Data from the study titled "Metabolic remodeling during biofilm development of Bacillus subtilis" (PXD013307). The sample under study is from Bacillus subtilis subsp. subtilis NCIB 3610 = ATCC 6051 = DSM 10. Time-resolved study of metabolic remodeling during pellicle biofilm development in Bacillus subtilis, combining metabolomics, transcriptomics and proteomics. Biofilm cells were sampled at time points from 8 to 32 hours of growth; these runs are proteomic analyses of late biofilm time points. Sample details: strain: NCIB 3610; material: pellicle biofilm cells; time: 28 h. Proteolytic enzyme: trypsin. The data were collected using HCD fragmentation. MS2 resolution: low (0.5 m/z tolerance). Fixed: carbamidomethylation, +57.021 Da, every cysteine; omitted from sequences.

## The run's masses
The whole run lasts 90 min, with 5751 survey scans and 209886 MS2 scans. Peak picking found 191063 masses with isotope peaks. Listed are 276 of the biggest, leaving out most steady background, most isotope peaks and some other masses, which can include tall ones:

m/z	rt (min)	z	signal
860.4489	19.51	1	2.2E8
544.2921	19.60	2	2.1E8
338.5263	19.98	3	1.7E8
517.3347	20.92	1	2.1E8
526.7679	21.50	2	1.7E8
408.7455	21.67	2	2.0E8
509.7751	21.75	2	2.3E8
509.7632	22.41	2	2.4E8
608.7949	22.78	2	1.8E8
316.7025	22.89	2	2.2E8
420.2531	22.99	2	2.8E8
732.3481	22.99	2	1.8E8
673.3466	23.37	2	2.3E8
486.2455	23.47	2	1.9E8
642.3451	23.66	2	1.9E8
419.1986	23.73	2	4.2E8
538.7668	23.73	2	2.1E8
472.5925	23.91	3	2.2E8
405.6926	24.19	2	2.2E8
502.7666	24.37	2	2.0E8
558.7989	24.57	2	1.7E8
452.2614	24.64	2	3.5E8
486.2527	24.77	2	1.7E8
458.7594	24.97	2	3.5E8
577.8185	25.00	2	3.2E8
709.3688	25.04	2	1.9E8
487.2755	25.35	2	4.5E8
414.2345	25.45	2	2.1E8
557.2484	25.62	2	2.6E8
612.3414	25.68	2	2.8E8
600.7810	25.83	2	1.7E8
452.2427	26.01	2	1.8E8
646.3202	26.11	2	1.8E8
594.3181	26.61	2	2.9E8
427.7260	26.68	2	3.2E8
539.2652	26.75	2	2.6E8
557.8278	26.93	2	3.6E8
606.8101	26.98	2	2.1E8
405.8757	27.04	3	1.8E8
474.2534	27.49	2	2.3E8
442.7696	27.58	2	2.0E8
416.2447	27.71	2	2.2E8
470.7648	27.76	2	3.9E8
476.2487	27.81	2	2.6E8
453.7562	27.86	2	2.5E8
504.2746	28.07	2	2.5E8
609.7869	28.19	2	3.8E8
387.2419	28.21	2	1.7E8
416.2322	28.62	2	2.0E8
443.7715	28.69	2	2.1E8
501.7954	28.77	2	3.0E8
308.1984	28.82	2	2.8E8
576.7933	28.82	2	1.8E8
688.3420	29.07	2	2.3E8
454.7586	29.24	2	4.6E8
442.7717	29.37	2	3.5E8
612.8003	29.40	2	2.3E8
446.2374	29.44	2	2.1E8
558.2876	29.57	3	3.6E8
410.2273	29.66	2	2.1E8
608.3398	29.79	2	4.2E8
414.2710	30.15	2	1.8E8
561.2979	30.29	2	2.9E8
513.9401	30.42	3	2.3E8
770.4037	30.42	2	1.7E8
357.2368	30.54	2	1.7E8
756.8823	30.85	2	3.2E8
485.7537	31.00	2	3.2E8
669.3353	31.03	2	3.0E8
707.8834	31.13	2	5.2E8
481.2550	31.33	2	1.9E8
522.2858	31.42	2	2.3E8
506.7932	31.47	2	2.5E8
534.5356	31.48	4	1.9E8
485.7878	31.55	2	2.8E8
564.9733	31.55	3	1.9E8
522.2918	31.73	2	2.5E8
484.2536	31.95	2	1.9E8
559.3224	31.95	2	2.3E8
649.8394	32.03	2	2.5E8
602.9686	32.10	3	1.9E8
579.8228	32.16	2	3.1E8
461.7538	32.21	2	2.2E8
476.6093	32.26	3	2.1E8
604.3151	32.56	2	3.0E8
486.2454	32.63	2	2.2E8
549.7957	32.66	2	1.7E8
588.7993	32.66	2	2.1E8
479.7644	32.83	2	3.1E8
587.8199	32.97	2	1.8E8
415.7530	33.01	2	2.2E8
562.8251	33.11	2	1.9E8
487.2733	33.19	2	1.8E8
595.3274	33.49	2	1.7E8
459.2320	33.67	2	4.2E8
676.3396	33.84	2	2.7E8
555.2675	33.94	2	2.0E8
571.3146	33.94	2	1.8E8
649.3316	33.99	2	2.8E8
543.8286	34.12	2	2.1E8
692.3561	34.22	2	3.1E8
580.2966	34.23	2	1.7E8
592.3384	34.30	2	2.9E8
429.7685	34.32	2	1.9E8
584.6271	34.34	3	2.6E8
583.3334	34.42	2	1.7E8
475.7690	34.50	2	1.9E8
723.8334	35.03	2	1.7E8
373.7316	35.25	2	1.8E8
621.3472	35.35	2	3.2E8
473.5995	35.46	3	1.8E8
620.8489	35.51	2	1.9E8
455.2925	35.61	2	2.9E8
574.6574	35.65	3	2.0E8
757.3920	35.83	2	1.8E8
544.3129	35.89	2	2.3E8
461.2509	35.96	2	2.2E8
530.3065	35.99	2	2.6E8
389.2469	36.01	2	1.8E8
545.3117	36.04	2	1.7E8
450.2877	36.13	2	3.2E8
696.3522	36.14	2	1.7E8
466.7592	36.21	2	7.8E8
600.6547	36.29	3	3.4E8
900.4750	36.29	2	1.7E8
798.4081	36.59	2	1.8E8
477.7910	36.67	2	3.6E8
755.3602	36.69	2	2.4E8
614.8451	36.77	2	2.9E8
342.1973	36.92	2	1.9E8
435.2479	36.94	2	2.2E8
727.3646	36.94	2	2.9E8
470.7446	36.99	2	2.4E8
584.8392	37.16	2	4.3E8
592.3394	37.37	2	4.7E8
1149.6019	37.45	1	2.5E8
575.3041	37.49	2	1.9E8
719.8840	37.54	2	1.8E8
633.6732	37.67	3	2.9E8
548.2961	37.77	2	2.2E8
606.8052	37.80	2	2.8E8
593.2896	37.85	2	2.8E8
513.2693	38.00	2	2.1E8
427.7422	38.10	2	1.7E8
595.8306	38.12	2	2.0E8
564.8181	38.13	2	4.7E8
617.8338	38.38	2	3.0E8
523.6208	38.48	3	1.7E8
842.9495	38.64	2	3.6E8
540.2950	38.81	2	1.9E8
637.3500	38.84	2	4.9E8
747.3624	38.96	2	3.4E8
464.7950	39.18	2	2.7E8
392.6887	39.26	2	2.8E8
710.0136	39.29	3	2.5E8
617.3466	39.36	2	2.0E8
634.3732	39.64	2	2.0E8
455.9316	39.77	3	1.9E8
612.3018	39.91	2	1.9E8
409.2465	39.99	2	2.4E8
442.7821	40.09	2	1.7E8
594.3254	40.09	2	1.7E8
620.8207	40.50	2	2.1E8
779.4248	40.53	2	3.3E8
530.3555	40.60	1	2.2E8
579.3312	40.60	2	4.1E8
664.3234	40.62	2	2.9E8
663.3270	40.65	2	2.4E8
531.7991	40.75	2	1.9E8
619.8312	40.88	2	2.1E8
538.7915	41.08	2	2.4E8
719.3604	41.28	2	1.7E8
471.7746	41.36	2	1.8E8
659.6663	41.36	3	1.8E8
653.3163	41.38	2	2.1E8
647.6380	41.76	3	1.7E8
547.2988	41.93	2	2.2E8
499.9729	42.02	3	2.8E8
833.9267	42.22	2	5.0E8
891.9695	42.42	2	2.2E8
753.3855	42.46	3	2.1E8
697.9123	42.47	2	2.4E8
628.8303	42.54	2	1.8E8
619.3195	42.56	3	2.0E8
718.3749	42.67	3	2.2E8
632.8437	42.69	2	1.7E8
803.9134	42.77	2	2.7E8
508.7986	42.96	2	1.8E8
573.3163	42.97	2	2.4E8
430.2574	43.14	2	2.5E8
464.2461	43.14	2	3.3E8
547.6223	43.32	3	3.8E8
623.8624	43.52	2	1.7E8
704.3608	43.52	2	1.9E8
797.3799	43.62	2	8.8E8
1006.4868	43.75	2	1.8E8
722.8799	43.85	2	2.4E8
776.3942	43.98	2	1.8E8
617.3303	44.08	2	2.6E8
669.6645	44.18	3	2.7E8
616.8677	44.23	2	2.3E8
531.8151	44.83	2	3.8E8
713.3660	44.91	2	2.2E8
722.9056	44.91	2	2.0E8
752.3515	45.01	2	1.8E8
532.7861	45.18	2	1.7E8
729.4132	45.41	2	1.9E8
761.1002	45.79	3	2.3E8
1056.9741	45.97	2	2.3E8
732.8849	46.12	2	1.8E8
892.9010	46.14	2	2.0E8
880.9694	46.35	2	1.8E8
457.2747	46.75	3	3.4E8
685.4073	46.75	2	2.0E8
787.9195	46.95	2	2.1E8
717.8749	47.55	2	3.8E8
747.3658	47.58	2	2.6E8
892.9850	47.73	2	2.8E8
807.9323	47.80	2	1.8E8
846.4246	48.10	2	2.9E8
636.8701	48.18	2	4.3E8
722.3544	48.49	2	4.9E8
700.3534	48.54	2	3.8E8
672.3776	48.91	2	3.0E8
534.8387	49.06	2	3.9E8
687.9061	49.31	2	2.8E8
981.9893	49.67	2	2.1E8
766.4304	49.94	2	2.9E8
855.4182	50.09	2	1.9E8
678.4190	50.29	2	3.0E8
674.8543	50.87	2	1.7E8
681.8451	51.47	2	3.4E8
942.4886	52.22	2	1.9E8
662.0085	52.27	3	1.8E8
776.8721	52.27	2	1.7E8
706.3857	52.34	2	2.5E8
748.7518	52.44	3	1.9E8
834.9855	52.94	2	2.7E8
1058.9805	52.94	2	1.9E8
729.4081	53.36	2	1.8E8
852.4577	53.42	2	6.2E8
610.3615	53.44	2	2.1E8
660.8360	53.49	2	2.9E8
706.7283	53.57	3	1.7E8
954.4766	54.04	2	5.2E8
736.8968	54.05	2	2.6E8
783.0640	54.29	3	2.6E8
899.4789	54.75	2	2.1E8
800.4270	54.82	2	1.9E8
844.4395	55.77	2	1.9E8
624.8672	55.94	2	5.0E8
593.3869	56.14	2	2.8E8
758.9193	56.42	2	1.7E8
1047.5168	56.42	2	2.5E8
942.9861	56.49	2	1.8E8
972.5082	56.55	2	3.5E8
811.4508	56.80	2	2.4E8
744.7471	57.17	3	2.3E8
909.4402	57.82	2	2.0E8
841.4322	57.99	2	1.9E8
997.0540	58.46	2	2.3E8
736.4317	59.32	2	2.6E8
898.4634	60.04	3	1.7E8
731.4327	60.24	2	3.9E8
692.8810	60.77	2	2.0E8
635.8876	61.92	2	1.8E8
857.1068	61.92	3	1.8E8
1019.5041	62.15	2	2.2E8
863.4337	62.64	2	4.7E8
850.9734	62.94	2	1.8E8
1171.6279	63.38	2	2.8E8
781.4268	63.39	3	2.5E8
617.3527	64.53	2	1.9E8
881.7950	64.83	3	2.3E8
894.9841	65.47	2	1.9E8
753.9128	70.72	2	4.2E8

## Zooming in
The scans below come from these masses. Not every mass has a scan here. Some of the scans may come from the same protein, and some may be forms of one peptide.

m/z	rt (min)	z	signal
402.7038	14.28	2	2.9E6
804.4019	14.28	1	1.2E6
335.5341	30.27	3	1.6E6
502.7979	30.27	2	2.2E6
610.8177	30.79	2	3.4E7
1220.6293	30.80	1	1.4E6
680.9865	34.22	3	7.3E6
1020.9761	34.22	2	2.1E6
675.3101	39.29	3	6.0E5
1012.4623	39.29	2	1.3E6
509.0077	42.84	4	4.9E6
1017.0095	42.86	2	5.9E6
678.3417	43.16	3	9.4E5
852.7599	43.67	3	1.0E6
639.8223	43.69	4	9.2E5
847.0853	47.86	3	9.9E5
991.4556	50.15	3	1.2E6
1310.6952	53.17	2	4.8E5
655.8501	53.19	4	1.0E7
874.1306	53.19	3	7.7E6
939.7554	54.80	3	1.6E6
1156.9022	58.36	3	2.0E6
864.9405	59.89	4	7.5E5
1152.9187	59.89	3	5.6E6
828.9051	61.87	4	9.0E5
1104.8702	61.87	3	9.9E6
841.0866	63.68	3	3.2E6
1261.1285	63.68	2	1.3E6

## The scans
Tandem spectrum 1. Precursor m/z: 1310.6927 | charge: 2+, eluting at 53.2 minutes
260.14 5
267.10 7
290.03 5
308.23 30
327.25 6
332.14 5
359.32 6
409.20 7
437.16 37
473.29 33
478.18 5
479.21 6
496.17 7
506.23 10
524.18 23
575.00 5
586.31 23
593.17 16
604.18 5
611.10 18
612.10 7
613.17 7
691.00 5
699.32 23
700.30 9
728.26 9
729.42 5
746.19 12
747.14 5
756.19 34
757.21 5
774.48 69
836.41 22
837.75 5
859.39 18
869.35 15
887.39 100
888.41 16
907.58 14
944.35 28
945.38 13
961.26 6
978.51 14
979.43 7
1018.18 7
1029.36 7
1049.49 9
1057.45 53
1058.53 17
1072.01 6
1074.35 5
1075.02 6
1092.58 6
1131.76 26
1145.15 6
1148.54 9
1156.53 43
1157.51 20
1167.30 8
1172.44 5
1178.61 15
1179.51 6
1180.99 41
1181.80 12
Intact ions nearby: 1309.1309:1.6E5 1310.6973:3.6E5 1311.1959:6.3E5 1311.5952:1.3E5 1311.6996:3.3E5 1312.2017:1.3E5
Marked peaks: {"260.14": "y2 +LK", "359.32": "y3 +V", "473.29": "y4 +N", "586.31": "y5 +L", "699.32": "y6 +L", "836.41": "y7 +H", "907.58": "y8 +A", "978.51": "y9 +A", "1049.49": "y10 +A", "1178.61": "y11 +E", "1092.58": "y21^2+", "308.23": "b3 +LGH", "437.16": "b4 +E", "524.18": "b5 +S", "611.10": "b6 +S", "887.39": "b8 +YI", "944.35": "b9 +G", "1057.45": "b10 +I", "1156.53": "b11 +V", "1131.76": "b22^2+", "1180.99": "b23^2+ +V", "290.03": "b3-H2O", "506.23": "b5-H2O", "593.17": "b6-H2O", "756.19": "b7-H2O", "869.35": "b8-H2O", "409.20": "a4", "496.17": "a5", "746.19": "a7", "859.39": "a8", "612.10": "b6 iso1", "700.30": "y6 iso1", "888.41": "b8 iso1", "945.38": "b9 iso1", "979.43": "y9 iso1", "1058.53": "b10 iso1", "1157.51": "b11 iso1", "1179.51": "y11 iso1"}
Peptide call: LGHESSYIGIVGNDEAAAHLLNVLK
Conf.: 99%
From: Fructosamine kinase FrlD (frlD, O32153)

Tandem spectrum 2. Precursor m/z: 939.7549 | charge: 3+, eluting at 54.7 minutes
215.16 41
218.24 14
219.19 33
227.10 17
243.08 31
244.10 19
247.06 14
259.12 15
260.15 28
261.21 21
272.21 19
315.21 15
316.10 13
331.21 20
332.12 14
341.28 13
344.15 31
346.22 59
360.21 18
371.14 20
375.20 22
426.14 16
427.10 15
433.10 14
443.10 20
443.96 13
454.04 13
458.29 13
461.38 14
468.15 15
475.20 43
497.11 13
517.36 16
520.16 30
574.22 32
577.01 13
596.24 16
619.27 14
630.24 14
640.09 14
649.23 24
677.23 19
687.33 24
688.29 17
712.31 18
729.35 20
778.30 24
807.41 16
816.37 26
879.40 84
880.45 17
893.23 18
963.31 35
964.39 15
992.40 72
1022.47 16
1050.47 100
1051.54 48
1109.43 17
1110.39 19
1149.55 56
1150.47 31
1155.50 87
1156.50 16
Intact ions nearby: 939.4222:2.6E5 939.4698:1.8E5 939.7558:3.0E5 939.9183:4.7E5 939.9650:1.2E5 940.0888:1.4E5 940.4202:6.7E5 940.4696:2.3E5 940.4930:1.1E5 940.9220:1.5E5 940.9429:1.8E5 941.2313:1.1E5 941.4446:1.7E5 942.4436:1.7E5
Marked peaks: {"218.24": "y2 +AK", "331.21": "y3 +L", "517.36": "y5 +GE", "259.12": "y5^2+", "677.23": "y6 +C", "893.23": "y8 +SE", "1022.47": "y9 +E", "1109.43": "y10 +S", "260.15": "b2 +VC", "520.16": "b4 +PY", "619.27": "b5 +V"}
Peptide call: VCPYVTYAFFSGSDLSESECGELAK with an M+1 precursor
Conf.: 90%
From: Fructosamine kinase FrlD (frlD, O32153)

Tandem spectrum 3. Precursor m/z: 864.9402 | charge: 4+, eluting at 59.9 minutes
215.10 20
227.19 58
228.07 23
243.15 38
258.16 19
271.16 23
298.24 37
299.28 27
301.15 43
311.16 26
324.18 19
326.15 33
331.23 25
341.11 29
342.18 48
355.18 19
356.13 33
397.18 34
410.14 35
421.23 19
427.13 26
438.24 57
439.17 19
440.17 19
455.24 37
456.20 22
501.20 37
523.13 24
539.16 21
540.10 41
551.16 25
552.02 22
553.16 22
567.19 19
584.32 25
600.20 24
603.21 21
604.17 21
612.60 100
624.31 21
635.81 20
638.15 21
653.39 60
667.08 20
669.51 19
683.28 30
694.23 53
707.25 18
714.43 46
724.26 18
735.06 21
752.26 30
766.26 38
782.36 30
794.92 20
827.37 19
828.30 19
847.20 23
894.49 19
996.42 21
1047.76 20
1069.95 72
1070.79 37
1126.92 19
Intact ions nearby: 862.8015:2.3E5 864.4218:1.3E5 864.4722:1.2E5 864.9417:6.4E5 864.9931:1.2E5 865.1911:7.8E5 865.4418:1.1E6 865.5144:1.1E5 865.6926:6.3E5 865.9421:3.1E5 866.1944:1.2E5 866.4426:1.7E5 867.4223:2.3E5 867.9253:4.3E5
Marked peaks: {"331.23": "y3 +LAK", "501.20": "y5 +AV", "600.20": "y6 +V", "714.43": "y7 +N", "827.37": "y8 +L", "612.60": "y13^2+", "227.19": "b2 +LI", "298.24": "b3 +A", "397.18": "b4 +V", "683.28": "b7 +GDN", "782.36": "b8 +V", "996.42": "b10 +VD"}
Peptide call: LIAVGDNVVDYYQDQETFYPGGNALNVAVLAK
Conf.: 90%
From: Fructosamine kinase FrlD (frlD, O32153)

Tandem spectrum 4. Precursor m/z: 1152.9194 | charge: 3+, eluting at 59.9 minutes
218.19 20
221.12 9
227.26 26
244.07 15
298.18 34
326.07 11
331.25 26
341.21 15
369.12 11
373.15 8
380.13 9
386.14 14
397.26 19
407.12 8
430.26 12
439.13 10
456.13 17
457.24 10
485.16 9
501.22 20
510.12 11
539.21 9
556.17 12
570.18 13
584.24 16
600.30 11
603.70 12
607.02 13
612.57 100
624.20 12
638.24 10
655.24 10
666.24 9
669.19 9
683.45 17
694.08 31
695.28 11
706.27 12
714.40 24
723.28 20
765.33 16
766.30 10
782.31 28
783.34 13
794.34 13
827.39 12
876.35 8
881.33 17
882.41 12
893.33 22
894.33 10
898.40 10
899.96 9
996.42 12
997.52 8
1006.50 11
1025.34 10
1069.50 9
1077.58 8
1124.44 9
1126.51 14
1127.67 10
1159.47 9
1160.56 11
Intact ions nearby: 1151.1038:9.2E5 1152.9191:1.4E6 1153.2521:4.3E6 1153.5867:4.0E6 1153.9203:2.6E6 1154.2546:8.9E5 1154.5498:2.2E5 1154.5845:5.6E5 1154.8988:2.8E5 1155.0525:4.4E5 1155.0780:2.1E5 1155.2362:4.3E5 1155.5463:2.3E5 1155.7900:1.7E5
Same neutral mass as scan 3, in a different charge state and at about the same time. Shared peaks include scan 3's b8, b10, y3, y5, y6, y7, y8 and y13^2+.
Marked peaks: {"218.19": "y2 +AK", "331.25": "y3 +L", "430.26": "y4 +V", "501.22": "y5 +A", "600.30": "y6 +V", "714.40": "y7 +N", "827.39": "y8 +L", "898.40": "y9 +A", "1069.50": "y11 +GN", "1126.51": "y12 +G", "612.57": "y13^2+ +P", "694.08": "y14^2+ +Y", "227.26": "b2 +LI", "298.18": "b3 +A", "397.26": "b4 +V", "683.45": "b7 +GDN", "782.31": "b8 +V", "996.42": "b10 +VD", "1159.47": "b11 +Y", "783.34": "b8 iso1", "997.52": "b10 iso1", "1127.67": "y12 iso1"}
Peptide call: LIAVGDNVVDYYQDQETFYPGGNALNVAVLAK
Conf.: 99%
From: Fructosamine kinase FrlD (frlD, O32153)

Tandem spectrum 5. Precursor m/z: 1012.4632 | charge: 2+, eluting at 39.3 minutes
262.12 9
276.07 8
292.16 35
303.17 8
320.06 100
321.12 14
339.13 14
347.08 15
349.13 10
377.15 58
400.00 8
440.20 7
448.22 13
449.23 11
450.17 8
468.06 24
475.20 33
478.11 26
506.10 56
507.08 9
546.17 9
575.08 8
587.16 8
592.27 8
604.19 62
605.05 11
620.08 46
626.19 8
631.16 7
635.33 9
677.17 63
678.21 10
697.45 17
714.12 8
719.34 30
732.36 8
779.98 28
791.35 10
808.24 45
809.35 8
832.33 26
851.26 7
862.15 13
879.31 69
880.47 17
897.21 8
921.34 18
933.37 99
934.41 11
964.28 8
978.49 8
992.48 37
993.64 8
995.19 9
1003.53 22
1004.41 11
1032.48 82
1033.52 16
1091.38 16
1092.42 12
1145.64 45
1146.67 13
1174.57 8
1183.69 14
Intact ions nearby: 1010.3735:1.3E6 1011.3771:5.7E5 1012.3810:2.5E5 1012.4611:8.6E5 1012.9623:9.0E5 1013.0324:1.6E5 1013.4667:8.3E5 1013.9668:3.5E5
Marked peaks: {"347.08": "y3 +GDR", "475.20": "y4 +Q", "604.19": "y5 +E", "719.34": "y6 +D", "832.33": "y7 +L", "933.37": "y8 +T", "1032.48": "y9 +V", "1145.64": "y10 +I", "921.34": "y17^2+", "320.06": "b3 +(-17.03)-QAH", "377.15": "b4 +G", "506.10": "b5 +E", "620.08": "b6 +N", "677.17": "b7 +G", "808.24": "b8 +M", "879.31": "b9 +A", "440.20": "b9^2+", "992.48": "b10 +I", "1091.38": "b11 +V", "546.17": "b11^2+", "587.16": "y5-NH3", "303.17": "b3-NH3", "1174.57": "b12-H2O", "292.16": "a3", "349.13": "a4", "478.11": "a5", "592.27": "a6", "851.26": "a9", "1003.53": "precursor-H2O^2+", "507.08": "b5 iso1", "605.05": "y5 iso1", "678.21": "b7 iso1", "809.35": "b8 iso1", "880.47": "b9 iso1", "934.41": "y8 iso1", "993.64": "b10 iso1", "1033.52": "y9 iso1", "1092.42": "b11 iso1", "1146.67": "y10 iso1"}
Peptide call: (-17.03)-QAHGENGMAIVTLDEQGDR
Conf.: 99%
From: Fructosamine kinase FrlD (frlD, O32153)

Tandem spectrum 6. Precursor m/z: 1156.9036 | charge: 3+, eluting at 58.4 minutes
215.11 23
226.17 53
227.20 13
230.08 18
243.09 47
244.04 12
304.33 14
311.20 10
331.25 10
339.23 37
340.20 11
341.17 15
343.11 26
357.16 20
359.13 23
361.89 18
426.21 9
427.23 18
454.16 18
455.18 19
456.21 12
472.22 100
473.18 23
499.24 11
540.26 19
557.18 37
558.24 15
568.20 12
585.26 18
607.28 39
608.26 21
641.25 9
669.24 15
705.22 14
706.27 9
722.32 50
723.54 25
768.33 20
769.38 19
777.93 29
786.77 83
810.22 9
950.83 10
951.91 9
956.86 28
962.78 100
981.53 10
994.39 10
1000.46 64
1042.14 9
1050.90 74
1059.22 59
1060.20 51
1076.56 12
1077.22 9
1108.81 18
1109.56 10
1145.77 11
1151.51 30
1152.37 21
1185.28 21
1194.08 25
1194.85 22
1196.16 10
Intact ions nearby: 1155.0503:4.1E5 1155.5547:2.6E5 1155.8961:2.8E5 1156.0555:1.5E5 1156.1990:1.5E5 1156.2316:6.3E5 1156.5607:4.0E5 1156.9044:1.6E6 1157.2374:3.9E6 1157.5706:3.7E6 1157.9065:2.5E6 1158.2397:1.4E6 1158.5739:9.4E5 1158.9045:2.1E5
Marked peaks: {"331.25": "y2 +RR", "607.28": "y4 +YL", "304.33": "y4^2+", "722.32": "y5 +D", "361.89": "y5^2+", "669.24": "y10^2+", "641.25": "y15^3+", "1059.22": "y17^2+ +PV", "1108.81": "y18^2+ +V", "1194.08": "y20^2+ +GL", "243.09": "b2 +LE", "357.16": "b3 +N", "472.22": "b4 +D", "585.26": "b5 +L", "810.22": "b7 +PQ", "426.21": "y3-H2O", "427.23": "y3-NH3", "454.16": "b4-H2O", "455.18": "b4-NH3", "568.20": "b5-NH3", "215.11": "a2", "473.18": "b4 iso1"}
Peptide call: LENDLPQLCGLVPVSFDFSTNREDDYLRR
Conf.: 90%
From: Fructosamine kinase FrlD (frlD, O32153)

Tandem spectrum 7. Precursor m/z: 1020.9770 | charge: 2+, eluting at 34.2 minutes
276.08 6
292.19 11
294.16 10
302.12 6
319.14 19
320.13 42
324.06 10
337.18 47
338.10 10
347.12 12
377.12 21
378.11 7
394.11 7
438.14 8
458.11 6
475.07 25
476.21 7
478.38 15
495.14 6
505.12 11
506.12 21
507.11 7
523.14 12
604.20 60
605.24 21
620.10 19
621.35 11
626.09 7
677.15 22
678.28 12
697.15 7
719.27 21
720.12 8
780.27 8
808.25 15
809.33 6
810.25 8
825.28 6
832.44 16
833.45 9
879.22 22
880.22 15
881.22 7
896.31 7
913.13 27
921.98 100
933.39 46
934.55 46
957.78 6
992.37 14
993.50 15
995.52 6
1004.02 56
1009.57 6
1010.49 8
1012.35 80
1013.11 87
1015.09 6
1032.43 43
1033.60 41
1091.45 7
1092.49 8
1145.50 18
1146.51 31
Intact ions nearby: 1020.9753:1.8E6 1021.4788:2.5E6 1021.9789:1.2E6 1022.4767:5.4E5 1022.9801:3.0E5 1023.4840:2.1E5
Against scan 5, this peptide measures about 17.03 Da heavier. Shared peaks include that scan's y3, y4, y5, y6, y7, y8, y9 and y10. Moved by the same mass: that scan's b3 to 337.18, b4 to 394.11, b5 to 523.14, b8 to 825.28, b9 to 896.31.
Marked peaks: {"347.12": "y3 +GDR", "475.07": "y4 +Q", "604.20": "y5 +E", "719.27": "y6 +D", "832.44": "y7 +L", "933.39": "y8 +T", "1032.43": "y9 +V", "1145.50": "y10 +I", "337.18": "b3 +QAH", "394.11": "b4 +G", "523.14": "b5 +E", "825.28": "b8 +NGM", "896.31": "b9 +A", "1009.57": "b10 +I", "458.11": "y4-NH3", "319.14": "b3-H2O", "320.13": "b3-NH3", "377.12": "b4-NH3", "505.12": "b5-H2O", "506.12": "b5-NH3", "620.10": "b6-NH3", "677.15": "b7-NH3", "808.25": "b8-NH3", "879.22": "b9-NH3", "992.37": "b10-NH3", "1091.45": "b11-NH3", "495.14": "a5", "1012.35": "precursor-H2O^2+", "378.11": "b4-NH3 iso1", "476.21": "y4 iso1", "507.11": "b5-NH3 iso1", "605.24": "y5 iso1", "678.28": "b7-NH3 iso1", "720.12": "y6 iso1", "809.33": "b8-NH3 iso1", "833.45": "y7 iso1", "880.22": "b9-NH3 iso1"}
Peptide call: QAHGENGMAIVTLDEQGDR
Conf.: 99%
From: Fructosamine kinase FrlD (frlD, O32153)

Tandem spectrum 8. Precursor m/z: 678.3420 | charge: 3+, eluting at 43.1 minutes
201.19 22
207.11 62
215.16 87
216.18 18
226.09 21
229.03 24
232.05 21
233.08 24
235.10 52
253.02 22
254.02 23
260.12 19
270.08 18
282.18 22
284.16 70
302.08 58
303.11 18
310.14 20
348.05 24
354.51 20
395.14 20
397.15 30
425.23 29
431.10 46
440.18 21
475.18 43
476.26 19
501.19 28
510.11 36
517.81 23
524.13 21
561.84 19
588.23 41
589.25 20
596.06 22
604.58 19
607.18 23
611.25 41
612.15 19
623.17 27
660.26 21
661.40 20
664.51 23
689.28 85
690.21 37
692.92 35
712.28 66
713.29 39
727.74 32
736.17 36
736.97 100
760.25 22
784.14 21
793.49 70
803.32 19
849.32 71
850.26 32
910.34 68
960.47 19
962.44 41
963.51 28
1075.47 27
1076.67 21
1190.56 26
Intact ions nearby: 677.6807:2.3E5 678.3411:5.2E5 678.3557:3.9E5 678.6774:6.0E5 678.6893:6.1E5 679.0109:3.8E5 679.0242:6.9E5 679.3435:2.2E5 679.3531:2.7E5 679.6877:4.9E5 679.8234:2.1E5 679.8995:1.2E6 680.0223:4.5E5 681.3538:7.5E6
Marked peaks: {"425.23": "y3 +YSR", "524.13": "y4 +V", "611.25": "y5 +S", "712.28": "y6 +T", "849.32": "y7 +H", "962.44": "y8 +L", "1075.47": "y9 +L", "1190.56": "y10 +D", "596.06": "y10^2+", "664.51": "y11^2+ +H", "692.92": "y12^2+ +G", "736.17": "y13^2+ +S", "910.34": "y16^2+ +SFI", "607.18": "y16^3+", "215.16": "b2 +DV", "302.08": "b3 +S", "475.18": "b13^3+", "431.10": "b4-H2O", "612.15": "y5 iso1", "713.29": "y6 iso1", "850.26": "y7 iso1", "963.51": "y8 iso1"}
Peptide call: DVSFISGHDLLHTSVYSR
Conf.: 99%
From: Fructosamine kinase FrlD (frlD, O32153)

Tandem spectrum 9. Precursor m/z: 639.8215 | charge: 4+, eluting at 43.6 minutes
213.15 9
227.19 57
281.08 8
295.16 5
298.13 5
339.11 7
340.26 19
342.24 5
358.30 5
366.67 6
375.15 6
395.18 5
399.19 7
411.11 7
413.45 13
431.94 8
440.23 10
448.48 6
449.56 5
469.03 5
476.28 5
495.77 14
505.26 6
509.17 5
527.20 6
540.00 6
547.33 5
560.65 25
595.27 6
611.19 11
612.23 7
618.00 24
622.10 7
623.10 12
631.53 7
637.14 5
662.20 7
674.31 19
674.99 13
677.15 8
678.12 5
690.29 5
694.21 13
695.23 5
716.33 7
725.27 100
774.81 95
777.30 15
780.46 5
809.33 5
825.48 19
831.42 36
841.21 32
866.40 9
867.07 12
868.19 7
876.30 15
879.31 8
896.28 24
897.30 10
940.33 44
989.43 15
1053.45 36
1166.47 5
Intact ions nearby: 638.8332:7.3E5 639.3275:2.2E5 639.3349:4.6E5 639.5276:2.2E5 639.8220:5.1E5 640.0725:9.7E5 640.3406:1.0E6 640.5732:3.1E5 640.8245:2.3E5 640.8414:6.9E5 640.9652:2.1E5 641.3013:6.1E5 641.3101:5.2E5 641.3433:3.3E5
Marked peaks: {"690.29": "y5", "495.77": "y8^2+ +QGD", "618.00": "y10^2+ +DE", "674.31": "y11^2+ +L", "725.27": "y12^2+ +T", "831.42": "y14^2+ +IV", "866.40": "y15^2+ +A", "637.14": "b6", "694.21": "b7 +G", "825.48": "b8 +M", "413.45": "b8^2+", "896.28": "b9 +A", "876.30": "b17^2+", "677.15": "b7-NH3", "879.31": "b9-NH3", "774.81": "y13^2+ or b15-H2O^2+", "678.12": "b7-NH3 iso1", "695.23": "b7 iso1", "897.30": "b9 iso1"}
Peptide call: QAHGENGMAIVTLDEQGDRIFVR
Conf.: 99%
From: Fructosamine kinase FrlD (frlD, O32153)

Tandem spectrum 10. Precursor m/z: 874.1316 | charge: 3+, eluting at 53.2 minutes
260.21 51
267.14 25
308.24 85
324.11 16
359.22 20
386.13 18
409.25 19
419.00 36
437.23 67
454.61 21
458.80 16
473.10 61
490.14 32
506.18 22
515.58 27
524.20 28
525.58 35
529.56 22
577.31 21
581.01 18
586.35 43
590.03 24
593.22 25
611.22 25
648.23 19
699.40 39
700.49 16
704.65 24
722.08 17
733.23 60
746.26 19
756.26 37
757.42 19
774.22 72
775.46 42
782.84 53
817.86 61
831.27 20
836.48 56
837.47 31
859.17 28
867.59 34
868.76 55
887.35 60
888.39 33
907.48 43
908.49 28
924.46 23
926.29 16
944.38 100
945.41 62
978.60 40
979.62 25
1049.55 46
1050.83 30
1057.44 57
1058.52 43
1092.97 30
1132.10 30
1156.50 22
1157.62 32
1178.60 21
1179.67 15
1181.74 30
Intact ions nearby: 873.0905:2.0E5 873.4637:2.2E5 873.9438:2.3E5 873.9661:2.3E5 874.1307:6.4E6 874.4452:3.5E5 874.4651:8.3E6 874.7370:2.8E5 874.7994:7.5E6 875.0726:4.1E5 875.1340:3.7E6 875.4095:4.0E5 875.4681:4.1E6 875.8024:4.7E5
The same neutral mass as scan 1, in a different charge state and at about the same time. Shared peaks include that scan's y5, y6, y7, y8, y9, y10, y11 and y21^2+.
Marked peaks: {"260.21": "y2 +LK", "359.22": "y3 +V", "473.10": "y4 +N", "586.35": "y5 +L", "699.40": "y6 +L", "836.48": "y7 +H", "907.48": "y8 +A", "978.60": "y9 +A", "1049.55": "y10 +A", "1178.60": "y11 +E", "590.03": "y11^2+", "704.65": "y13^2+ +ND", "733.23": "y14^2+ +G", "782.84": "y15^2+ +V", "867.59": "y17^2+ +GI", "924.46": "y18^2+ +I", "1092.97": "y21^2+ +SSY", "308.24": "b3 +LGH", "437.23": "b4 +E", "524.20": "b5 +S", "611.22": "b6 +S", "774.22": "b7 +Y", "887.35": "b8 +I", "944.38": "b9 +G", "1057.44": "b10 +I", "1156.50": "b11 +V", "722.08": "b14^2+ +GND", "506.18": "b5-H2O", "593.22": "b6-H2O", "756.26": "b7-H2O", "926.29": "b9-H2O", "746.26": "a7", "700.49": "y6 iso1", "757.42": "b7-H2O iso1", "837.47": "y7 iso1", "888.39": "b8 iso1", "908.49": "y8 iso1", "945.41": "b9 iso1", "979.62": "y9 iso1", "1058.52": "b10 iso1", "1179.67": "y11 iso1"}
Peptide call: LGHESSYIGIVGNDEAAAHLLNVLK
Conf.: 99%
From: Fructosamine kinase FrlD (frlD, O32153)

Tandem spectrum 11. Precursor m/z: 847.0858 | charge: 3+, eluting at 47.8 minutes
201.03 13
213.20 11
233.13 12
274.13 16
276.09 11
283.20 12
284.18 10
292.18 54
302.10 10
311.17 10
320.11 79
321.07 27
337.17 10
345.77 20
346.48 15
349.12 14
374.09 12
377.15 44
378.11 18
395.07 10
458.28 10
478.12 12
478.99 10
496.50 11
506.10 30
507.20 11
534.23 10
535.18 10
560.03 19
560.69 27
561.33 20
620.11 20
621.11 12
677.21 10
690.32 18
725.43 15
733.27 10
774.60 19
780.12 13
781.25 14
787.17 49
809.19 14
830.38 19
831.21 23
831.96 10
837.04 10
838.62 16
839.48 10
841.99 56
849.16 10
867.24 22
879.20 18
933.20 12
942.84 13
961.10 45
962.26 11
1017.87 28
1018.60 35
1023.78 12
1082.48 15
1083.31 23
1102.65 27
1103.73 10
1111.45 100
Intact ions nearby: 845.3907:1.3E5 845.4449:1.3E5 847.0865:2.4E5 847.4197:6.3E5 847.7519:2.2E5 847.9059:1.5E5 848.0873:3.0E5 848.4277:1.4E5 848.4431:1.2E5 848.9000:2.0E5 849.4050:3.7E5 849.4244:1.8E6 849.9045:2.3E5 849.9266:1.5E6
Relative to scan 9, the neutral mass is about 17.02 Da lighter. Shared peaks include that scan's y5. Moved by the same mass: scan 9's b6 to 620.11, b7 to 677.21, b9 to 879.20.
Marked peaks: {"274.13": "y2 +VR", "534.23": "y4 +IF", "690.32": "y5 +R", "345.77": "y5^2+", "774.60": "y13^2+", "1082.48": "y19^2+", "320.11": "b3 +(-17.03)-QAH", "377.15": "b4 +G", "506.10": "b5 +E", "620.11": "b6 +N", "677.21": "b7 +G", "879.20": "b9 +MA", "292.18": "a3", "507.20": "b5 iso1"}
Peptide call: (-17.03)-QAHGENGMAIVTLDEQGDRIFVR
Conf.: 99%
From: Fructosamine kinase FrlD (frlD, O32153)

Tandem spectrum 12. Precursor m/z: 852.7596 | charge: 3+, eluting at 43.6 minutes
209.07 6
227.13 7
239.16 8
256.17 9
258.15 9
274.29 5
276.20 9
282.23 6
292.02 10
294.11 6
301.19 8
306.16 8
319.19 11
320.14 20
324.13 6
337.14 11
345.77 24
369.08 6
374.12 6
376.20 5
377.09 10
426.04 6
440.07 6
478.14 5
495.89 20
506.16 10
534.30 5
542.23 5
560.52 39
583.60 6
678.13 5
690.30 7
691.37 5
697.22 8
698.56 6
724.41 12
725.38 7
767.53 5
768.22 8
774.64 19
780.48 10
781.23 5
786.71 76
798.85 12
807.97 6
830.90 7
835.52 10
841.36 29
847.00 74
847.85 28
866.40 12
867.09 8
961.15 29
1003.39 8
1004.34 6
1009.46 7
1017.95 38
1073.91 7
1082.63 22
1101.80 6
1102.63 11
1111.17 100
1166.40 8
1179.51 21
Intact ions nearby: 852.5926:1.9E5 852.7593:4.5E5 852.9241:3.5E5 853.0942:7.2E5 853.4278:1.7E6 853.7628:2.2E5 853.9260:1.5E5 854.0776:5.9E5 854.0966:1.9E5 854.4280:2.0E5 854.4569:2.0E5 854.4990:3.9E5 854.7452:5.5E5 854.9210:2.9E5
Same neutral mass as scan 9, in a different charge state and at about the same time. The peaks in common include that scan's y5, y8^2+ and y15^2+.
Marked peaks: {"274.29": "y2 +VR", "534.30": "y4 +IF", "690.30": "y5 +R", "345.77": "y5^2+", "495.89": "y8^2+ +QGD", "560.52": "y9^2+ +E", "774.64": "y13^2+", "830.90": "y14^2+ +I", "866.40": "y15^2+ +A", "1017.95": "y18^2+ +NGM", "1179.51": "y21^2+ +HGE", "786.71": "y21^3+", "337.14": "b3 +QAH", "1009.46": "b10", "256.17": "y2-H2O", "1102.63": "y9-NH3", "320.14": "b3-NH3", "376.20": "b4-H2O", "377.09": "b4-NH3", "506.16": "b5-NH3", "319.19": "b3-H2O or b6^2+", "847.00": "precursor-H2O^3+"}
Peptide call: QAHGENGMAIVTLDEQGDRIFVR
Conf.: 99%
From: Fructosamine kinase FrlD (frlD, O32153)

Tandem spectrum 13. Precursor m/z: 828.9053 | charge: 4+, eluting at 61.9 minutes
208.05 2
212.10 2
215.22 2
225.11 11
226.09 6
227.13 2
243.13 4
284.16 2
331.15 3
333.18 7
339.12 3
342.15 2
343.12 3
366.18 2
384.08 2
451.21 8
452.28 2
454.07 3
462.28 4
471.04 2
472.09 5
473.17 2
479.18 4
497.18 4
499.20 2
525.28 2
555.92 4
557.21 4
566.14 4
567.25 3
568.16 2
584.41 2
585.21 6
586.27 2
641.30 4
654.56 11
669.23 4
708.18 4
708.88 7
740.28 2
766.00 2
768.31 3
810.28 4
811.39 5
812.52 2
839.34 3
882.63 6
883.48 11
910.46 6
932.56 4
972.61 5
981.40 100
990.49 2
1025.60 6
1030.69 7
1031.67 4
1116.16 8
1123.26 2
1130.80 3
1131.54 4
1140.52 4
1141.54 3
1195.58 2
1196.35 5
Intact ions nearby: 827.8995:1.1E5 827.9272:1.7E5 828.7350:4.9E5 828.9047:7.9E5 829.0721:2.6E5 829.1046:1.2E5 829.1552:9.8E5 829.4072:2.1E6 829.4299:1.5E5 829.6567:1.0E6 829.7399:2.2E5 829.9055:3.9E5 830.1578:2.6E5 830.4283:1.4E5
Against scan 6, this peptide measures about 156.10 Da lighter. Recurring here: that scan's b2, b4 and b5. Shifted by that mass, divided by the ion's charge: that scan's y4 to 451.21 (y3 here), y5 to 566.14 (y4 here), y17^2+ to 981.40 (y16^2+ here).
Marked peaks: {"451.21": "y3 +YLR", "566.14": "y4 +D", "839.34": "y13^2+", "932.56": "y15^2+ +VS", "981.40": "y16^2+ +P", "654.56": "y16^3+", "1195.58": "y20^2+", "243.13": "b2 +LE", "472.09": "b4 +ND", "585.21": "b5 +L", "1140.52": "b10", "225.11": "b2-H2O", "339.12": "b3-H2O", "557.21": "a5", "452.28": "y3 iso1", "473.17": "b4 iso1", "586.27": "b5 iso1", "1141.54": "b10 iso1"}
Peptide call: LENDLPQLCGLVPVSFDFSTNREDDYLR
Conf.: 99%
From: Fructosamine kinase FrlD (frlD, O32153)

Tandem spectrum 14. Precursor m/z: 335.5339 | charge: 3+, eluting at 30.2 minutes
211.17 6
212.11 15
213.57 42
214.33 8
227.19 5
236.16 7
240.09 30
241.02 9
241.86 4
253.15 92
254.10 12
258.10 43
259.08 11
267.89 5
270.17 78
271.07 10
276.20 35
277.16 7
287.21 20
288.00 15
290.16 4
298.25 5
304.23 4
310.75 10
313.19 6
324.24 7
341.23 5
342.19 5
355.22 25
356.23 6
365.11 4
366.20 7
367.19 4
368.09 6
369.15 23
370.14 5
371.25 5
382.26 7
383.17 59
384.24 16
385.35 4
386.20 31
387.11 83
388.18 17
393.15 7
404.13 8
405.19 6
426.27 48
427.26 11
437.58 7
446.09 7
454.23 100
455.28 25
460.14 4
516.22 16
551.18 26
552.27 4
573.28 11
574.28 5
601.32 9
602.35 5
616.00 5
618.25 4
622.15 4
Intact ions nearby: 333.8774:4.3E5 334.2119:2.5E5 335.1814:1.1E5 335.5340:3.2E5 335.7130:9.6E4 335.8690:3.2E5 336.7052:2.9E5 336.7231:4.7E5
Marked peaks: {"404.13": "y3 +QEK", "551.18": "y4 +F", "368.09": "y6^2+ +LA", "270.17": "b2 +LR", "383.17": "b3 +L", "454.23": "b4 +A", "601.32": "b5 +F", "366.20": "b3-NH3", "355.22": "a3", "276.20": "y4^2+ or y2", "384.24": "b3 iso1", "455.28": "b4 iso1", "552.27": "y4 iso1"}
Peptide call: LRLAFQEK
Conf.: 99%
From: Fructosamine kinase FrlD (frlD, O32153)

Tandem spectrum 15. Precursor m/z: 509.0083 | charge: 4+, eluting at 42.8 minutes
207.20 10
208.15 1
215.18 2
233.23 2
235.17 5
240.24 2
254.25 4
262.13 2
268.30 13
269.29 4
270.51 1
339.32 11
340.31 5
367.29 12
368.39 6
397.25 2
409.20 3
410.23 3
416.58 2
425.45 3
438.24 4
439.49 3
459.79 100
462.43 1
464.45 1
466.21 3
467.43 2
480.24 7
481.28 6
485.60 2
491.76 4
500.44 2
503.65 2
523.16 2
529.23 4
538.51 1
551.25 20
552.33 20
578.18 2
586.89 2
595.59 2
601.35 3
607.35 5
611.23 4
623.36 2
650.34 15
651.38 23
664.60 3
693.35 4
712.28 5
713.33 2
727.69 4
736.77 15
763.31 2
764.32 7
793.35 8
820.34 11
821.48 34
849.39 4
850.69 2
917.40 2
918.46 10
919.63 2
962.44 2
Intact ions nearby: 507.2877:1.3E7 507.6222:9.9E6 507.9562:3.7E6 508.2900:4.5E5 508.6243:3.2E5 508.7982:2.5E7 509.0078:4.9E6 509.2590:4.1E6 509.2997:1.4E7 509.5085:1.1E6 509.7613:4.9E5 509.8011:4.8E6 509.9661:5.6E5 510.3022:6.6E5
Same neutral mass as scan 8, in a different charge state and at about the same time. Recurring here: that scan's b2, y5, y6, y7 and y11^2+.
Marked peaks: {"611.23": "y5", "712.28": "y6 +T", "849.39": "y7 +H", "664.60": "y11^2+", "736.77": "y13^2+ +SG", "215.18": "b2 +DV", "713.33": "y6 iso1"}
Peptide call: DVSFISGHDLLHTSVYSR
Conf.: 90%
From: Fructosamine kinase FrlD (frlD, O32153)

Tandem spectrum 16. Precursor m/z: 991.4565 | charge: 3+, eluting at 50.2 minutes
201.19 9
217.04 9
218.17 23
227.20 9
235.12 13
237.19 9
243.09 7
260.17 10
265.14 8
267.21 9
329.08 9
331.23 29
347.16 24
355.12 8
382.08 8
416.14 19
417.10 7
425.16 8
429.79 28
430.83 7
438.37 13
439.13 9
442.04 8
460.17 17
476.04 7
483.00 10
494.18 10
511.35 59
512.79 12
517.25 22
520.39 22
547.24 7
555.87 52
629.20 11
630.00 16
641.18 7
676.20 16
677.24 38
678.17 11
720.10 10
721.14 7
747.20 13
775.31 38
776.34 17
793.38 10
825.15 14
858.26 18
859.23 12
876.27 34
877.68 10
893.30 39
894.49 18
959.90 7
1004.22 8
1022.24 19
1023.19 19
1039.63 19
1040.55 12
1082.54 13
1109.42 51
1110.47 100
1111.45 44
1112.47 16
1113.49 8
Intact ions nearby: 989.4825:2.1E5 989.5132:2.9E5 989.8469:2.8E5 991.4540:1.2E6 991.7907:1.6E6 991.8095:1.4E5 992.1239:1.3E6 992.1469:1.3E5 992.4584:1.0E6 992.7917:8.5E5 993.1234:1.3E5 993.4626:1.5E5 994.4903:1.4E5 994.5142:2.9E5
Marked peaks: {"218.17": "y2 +AK", "331.23": "y3 +L", "460.17": "y4 +E", "517.25": "y5 +G", "677.24": "y6 +C", "893.30": "y8 +SE", "1022.24": "y9 +E", "1109.42": "y10 +S", "416.14": "b3 +RVC", "676.20": "b5 +PY", "775.31": "b6 +V", "520.39": "b8^2+ +TY", "1110.47": "b9 +A", "555.87": "b9^2+", "629.20": "b10^2+ +F", "1004.22": "y9-H2O", "858.26": "y16^2+ or b7-H2O", "876.27": "b7 or b15^2+", "417.10": "b3 iso1", "678.17": "y6 iso1", "776.34": "b6 iso1", "894.49": "y8 iso1", "1111.45": "b9 iso1"}
Peptide call: RVCPYVTYAFFSGSDLSESECGELAK
Conf.: 99%
From: Fructosamine kinase FrlD (frlD, O32153)

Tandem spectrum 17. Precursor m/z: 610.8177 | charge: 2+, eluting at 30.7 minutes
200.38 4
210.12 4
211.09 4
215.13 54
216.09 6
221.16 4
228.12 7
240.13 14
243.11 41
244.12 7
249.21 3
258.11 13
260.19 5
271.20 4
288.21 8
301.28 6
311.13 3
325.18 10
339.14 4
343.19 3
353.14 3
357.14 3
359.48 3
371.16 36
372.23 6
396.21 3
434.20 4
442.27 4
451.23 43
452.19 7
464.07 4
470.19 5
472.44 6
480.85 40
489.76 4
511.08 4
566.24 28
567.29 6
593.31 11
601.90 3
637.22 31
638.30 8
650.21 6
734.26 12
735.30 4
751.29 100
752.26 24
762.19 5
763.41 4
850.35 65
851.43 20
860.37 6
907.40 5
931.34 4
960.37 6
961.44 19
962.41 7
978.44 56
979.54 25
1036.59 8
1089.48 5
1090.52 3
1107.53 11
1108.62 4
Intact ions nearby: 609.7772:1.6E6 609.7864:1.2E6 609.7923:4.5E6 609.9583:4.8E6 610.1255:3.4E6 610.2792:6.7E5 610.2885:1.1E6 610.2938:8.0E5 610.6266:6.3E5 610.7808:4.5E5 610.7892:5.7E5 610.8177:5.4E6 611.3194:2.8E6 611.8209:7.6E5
Marked peaks: {"288.21": "y2 +IR", "451.23": "y3 +Y", "566.24": "y4 +D", "637.22": "y5 +A", "751.29": "y6 +N", "850.35": "y7 +V", "978.44": "y8 +Q", "489.76": "y8^2+", "1107.53": "y9 +E", "243.11": "b2 +LE", "371.16": "b3 +Q", "470.19": "b4 +V", "271.20": "y2-NH3", "434.20": "y3-NH3", "734.26": "y6-NH3", "960.37": "y8-H2O", "961.44": "y8-NH3", "480.85": "y8-H2O^2+", "1089.48": "y9-H2O", "353.14": "b3-H2O", "215.13": "a2", "343.19": "a3", "442.27": "a4", "601.90": "precursor-H2O^2+", "372.23": "b3 iso1", "735.30": "y6-NH3 iso1", "752.26": "y6 iso1", "851.43": "y7 iso1", "962.41": "y8-NH3 iso1", "979.54": "y8 iso1", "1108.62": "y9 iso1"}
Peptide call: LEQVNADYIR
Conf.: 99%
From: Fructosamine kinase FrlD (frlD, O32153)

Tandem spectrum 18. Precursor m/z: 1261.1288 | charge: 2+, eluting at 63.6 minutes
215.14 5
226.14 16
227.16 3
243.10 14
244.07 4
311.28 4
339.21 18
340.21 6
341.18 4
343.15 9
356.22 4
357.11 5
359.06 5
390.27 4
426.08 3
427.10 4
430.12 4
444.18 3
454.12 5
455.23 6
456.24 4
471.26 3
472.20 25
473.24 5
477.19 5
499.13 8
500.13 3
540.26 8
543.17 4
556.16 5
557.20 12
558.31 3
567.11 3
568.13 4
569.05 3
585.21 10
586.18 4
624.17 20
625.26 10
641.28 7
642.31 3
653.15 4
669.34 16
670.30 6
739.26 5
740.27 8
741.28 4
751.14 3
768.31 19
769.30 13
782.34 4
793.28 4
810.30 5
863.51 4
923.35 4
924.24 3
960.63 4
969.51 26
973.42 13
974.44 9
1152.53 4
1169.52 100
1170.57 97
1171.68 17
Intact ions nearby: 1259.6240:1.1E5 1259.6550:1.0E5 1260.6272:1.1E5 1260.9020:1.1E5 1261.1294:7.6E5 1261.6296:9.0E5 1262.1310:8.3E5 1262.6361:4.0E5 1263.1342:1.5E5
Compared with scan 13, this peptide measures about 791.35 Da lighter. Shared peaks include that scan's b2, b4 and b5.
Marked peaks: {"390.27": "y3 +TNR", "477.19": "y4 +S", "624.17": "y5 +F", "739.26": "y6 +D", "973.42": "y8 +SF", "1169.52": "y10 +PV", "243.10": "b2 +LE", "357.11": "b3 +N", "472.20": "b4 +D", "585.21": "b5 +L", "810.30": "b7 +PQ", "923.35": "b8 +L", "1152.53": "y10-NH3", "339.21": "b3-H2O", "454.12": "b4-H2O", "455.23": "b4-NH3", "568.13": "b5-NH3", "793.28": "b7-NH3", "215.14": "a2", "444.18": "a4", "557.20": "a5", "782.34": "a7", "473.24": "b4 iso1", "586.18": "b5 iso1", "625.26": "y5 iso1", "974.44": "y8 iso1"}
Peptide call: LENDLPQLCGLVPVSFDFSTNR
Conf.: 99%
From: Fructosamine kinase FrlD (frlD, O32153)

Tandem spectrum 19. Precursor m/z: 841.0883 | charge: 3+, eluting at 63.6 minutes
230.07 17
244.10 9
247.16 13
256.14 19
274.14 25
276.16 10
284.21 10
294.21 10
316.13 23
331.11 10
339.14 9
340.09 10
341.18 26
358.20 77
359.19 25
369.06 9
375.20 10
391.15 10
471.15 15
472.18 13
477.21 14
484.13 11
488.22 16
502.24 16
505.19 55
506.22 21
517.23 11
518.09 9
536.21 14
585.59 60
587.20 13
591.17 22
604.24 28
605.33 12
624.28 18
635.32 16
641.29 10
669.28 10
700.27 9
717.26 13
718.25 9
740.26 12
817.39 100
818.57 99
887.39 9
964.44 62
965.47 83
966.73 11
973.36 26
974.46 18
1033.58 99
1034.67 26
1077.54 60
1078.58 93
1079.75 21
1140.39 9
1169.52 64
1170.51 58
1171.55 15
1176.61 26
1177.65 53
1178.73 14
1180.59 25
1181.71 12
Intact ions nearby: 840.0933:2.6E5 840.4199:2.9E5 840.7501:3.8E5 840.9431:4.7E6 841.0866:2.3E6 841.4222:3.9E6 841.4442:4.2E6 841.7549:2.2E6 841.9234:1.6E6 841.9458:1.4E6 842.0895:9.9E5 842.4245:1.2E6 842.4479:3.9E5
Same neutral mass as scan 18, in a different charge state and at about the same time. Shared peaks include scan 18's y4, y5, y8 and y10.
Marked peaks: {"477.21": "y4", "624.28": "y5 +F", "973.36": "y8 +SFD", "1169.52": "y10 +PV", "339.14": "b3-H2O", "340.09": "b3-NH3", "585.59": "y10^2+ or b5", "1140.39": "b10 or y20^2+", "974.46": "y8 iso1", "1170.51": "y10 iso1"}
Peptide call: LENDLPQLCGLVPVSFDFSTNR
Conf.: 90%
From: Fructosamine kinase FrlD (frlD, O32153)

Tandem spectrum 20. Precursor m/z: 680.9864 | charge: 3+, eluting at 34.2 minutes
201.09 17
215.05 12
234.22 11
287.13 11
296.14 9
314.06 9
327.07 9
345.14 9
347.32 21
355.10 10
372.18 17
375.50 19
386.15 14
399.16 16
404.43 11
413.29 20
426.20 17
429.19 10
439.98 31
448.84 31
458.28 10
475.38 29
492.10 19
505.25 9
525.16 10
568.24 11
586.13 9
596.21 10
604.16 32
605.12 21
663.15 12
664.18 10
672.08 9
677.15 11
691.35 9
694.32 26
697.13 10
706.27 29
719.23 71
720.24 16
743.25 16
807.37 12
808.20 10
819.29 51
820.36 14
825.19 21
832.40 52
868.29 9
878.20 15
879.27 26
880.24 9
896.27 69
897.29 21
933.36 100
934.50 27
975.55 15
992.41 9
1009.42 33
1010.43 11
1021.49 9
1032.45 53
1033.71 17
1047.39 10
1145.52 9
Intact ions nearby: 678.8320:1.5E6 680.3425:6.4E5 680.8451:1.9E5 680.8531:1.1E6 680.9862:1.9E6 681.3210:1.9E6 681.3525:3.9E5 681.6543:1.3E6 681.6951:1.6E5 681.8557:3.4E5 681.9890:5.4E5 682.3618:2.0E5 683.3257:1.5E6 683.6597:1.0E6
The same neutral mass as scan 7, in a different charge state and at about the same time. The peaks in common include scan 7's y3, y4, y5, y6, y7, y8, y9 and y10.
Marked peaks: {"347.32": "y3 +GDR", "475.38": "y4 +Q", "604.16": "y5 +E", "719.23": "y6 +D", "832.40": "y7 +L", "933.36": "y8 +T", "1032.45": "y9 +V", "1145.52": "y10 +I", "694.32": "b7", "825.19": "b8 +M", "413.29": "b8^2+", "896.27": "b9 +A", "448.84": "b9^2+", "1009.42": "b10 +I", "586.13": "y5-H2O", "677.15": "b7-NH3", "807.37": "b8-H2O", "505.25": "b10^2+ or b5-H2O", "720.24": "y6 iso1", "897.29": "b9 iso1", "934.50": "y8 iso1", "1010.43": "b10 iso1"}
Peptide call: QAHGENGMAIVTLDEQGDR
Conf.: 99%
From: Fructosamine kinase FrlD (frlD, O32153)

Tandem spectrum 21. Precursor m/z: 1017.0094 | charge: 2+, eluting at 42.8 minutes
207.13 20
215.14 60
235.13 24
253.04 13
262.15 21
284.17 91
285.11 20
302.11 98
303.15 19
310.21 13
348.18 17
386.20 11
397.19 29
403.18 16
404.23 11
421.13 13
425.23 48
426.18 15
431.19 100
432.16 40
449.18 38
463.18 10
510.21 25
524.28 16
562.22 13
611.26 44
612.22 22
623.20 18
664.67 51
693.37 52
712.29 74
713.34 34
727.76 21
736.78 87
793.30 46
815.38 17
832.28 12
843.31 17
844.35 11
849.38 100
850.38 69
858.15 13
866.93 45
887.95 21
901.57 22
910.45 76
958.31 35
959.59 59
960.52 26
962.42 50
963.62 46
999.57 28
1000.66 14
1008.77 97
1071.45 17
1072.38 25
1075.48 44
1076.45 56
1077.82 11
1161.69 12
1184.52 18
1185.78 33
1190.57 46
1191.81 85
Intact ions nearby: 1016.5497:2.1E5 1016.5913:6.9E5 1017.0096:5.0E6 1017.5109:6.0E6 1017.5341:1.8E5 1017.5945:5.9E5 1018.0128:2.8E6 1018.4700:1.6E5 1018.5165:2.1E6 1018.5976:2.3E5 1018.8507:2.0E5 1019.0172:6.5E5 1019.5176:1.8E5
The same neutral mass as scan 8, at another charge and at about the same time. The peaks in common include scan 8's y4, y5, y6, y7, y8, y9, y10 and y16^2+.
Marked peaks: {"262.15": "y2 +SR", "425.23": "y3 +Y", "524.28": "y4 +V", "611.26": "y5 +S", "712.29": "y6 +T", "849.38": "y7 +H", "962.42": "y8 +L", "1075.48": "y9 +L", "1190.57": "y10 +D", "736.78": "y13^2+ +SGH", "866.93": "y15^2+ +FI", "910.45": "y16^2+ +S", "959.59": "y17^2+ +V", "215.14": "b2 +DV", "302.11": "b3 +S", "449.18": "b4 +F", "562.22": "b5 +I", "843.31": "b8 +SGH", "958.31": "b9 +D", "1071.45": "b10 +L", "1184.52": "b11 +L", "832.28": "y7-NH3", "284.17": "b3-H2O", "431.19": "b4-H2O", "421.13": "a4", "815.38": "a8", "426.18": "y3 iso1", "432.16": "b4-H2O iso1", "612.22": "y5 iso1", "713.34": "y6 iso1", "844.35": "b8 iso1", "850.38": "y7 iso1"}
Peptide call: DVSFISGHDLLHTSVYSR
Conf.: 99%
From: Fructosamine kinase FrlD (frlD, O32153)

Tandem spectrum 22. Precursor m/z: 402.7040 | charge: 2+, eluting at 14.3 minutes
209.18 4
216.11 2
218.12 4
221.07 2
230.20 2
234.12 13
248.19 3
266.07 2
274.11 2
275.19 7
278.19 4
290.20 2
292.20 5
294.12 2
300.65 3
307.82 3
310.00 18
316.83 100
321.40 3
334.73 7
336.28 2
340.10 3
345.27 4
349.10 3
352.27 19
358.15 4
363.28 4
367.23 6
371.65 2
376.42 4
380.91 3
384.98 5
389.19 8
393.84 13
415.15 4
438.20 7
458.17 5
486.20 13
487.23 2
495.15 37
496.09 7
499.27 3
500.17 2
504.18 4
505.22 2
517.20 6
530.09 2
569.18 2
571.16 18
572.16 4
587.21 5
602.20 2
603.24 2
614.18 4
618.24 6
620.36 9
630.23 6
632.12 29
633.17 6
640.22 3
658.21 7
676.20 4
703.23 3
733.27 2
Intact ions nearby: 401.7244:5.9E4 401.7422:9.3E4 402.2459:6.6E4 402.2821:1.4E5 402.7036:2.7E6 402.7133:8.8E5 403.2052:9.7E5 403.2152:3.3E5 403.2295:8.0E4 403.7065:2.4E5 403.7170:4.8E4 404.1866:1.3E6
Marked peaks: {"218.12": "y2 +AK", "275.19": "y3 +G", "438.20": "y4 +Y", "495.15": "y5 +G", "632.12": "y6 +H", "316.83": "y6^2+", "703.23": "y7 +A", "352.27": "y7^2+", "310.00": "b3 +TAH", "367.23": "b4 +G", "530.09": "b5 +Y", "587.21": "b6 +G", "658.21": "b7 +A", "292.20": "b3-H2O", "349.10": "b4-H2O", "640.22": "b7-H2O", "393.84": "precursor-H2O^2+", "496.09": "y5 iso1", "633.17": "y6 iso1"}
Peptide call: TAHGYGAK
Conf.: 99%
From: Fructosamine kinase FrlD (frlD, O32153)

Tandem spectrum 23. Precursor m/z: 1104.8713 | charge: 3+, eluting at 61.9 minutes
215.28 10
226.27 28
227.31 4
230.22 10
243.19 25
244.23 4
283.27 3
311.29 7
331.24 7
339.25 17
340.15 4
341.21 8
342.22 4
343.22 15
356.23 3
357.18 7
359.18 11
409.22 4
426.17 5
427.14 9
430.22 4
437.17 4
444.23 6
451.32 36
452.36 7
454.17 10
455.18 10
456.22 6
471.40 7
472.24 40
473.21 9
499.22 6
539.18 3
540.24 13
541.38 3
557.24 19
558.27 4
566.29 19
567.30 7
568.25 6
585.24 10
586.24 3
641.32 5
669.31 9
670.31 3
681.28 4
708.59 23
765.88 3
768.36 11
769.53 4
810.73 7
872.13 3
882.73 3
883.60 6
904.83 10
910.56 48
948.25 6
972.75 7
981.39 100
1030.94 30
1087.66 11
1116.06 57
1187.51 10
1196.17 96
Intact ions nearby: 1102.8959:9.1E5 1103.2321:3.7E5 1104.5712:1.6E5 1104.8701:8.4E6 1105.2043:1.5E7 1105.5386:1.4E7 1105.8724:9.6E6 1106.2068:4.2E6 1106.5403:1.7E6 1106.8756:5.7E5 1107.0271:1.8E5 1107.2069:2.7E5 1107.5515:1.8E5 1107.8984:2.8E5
The same neutral mass as scan 13, in a different charge state and at about the same time. Shared peaks include that scan's b2, b4, b5, y3, y4 and y16^2+.
Marked peaks: {"451.32": "y3 +YLR", "226.27": "y3^2+", "566.29": "y4 +D", "681.28": "y5 +D", "341.21": "y5^2+", "708.59": "y11^2+", "981.39": "y16^2+", "1030.94": "y17^2+ +V", "910.56": "y23^3+", "243.19": "b2 +LE", "357.18": "b3 +N", "472.24": "b4 +D", "585.24": "b5 +L", "339.25": "b3-H2O", "454.17": "b4-H2O", "444.23": "a4", "557.24": "a5", "452.36": "y3 iso1", "473.21": "b4 iso1", "586.24": "b5 iso1"}
Peptide call: LENDLPQLCGLVPVSFDFSTNREDDYLR
Conf.: 90%
From: Fructosamine kinase FrlD (frlD, O32153)

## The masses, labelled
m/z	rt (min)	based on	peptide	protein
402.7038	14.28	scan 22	TAHGYGAK	frlD
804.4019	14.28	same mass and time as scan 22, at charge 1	TAHGYGAK	frlD
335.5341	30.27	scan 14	LRLAFQEK	frlD
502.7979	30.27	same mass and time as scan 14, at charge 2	LRLAFQEK	frlD
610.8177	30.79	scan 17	LEQVNADYIR	frlD
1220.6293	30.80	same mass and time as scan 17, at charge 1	LEQVNADYIR	frlD
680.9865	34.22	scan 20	QAHGENGMAIVTLDEQGDR	frlD
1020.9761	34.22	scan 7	QAHGENGMAIVTLDEQGDR	frlD
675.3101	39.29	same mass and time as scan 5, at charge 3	(-17.03)-QAHGENGMAIVTLDEQGDR	frlD
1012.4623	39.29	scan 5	(-17.03)-QAHGENGMAIVTLDEQGDR	frlD
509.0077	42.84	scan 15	DVSFISGHDLLHTSVYSR	frlD
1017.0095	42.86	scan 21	DVSFISGHDLLHTSVYSR	frlD
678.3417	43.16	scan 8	DVSFISGHDLLHTSVYSR	frlD
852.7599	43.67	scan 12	QAHGENGMAIVTLDEQGDRIFVR	frlD
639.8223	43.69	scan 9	QAHGENGMAIVTLDEQGDRIFVR	frlD
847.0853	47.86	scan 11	(-17.03)-QAHGENGMAIVTLDEQGDRIFVR	frlD
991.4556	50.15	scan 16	RVCPYVTYAFFSGSDLSESECGELAK	frlD
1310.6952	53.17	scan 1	LGHESSYIGIVGNDEAAAHLLNVLK	frlD
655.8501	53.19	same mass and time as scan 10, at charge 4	LGHESSYIGIVGNDEAAAHLLNVLK	frlD
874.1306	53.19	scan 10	LGHESSYIGIVGNDEAAAHLLNVLK	frlD
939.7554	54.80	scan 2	VCPYVTYAFFSGSDLSESECGELAK with an M+1 precursor	frlD
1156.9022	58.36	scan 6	LENDLPQLCGLVPVSFDFSTNREDDYLRR	frlD
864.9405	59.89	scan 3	LIAVGDNVVDYYQDQETFYPGGNALNVAVLAK	frlD
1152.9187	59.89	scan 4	LIAVGDNVVDYYQDQETFYPGGNALNVAVLAK	frlD
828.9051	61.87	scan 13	LENDLPQLCGLVPVSFDFSTNREDDYLR	frlD
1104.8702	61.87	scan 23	LENDLPQLCGLVPVSFDFSTNREDDYLR	frlD
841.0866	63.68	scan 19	LENDLPQLCGLVPVSFDFSTNR	frlD
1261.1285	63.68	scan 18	LENDLPQLCGLVPVSFDFSTNR	frlD

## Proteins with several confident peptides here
- Scans 1, 2, 3, 4, 5, 6, 7, 8, 9, 10, 11, 12, 13, 14, 15, 16, 17, 18, 19, 20, 21, 22 and 23: 13 peptides of Fructosamine kinase FrlD (frlD, O32153). These scans cover residues 3-34, 36-93 and 103-190 of its 284 residues.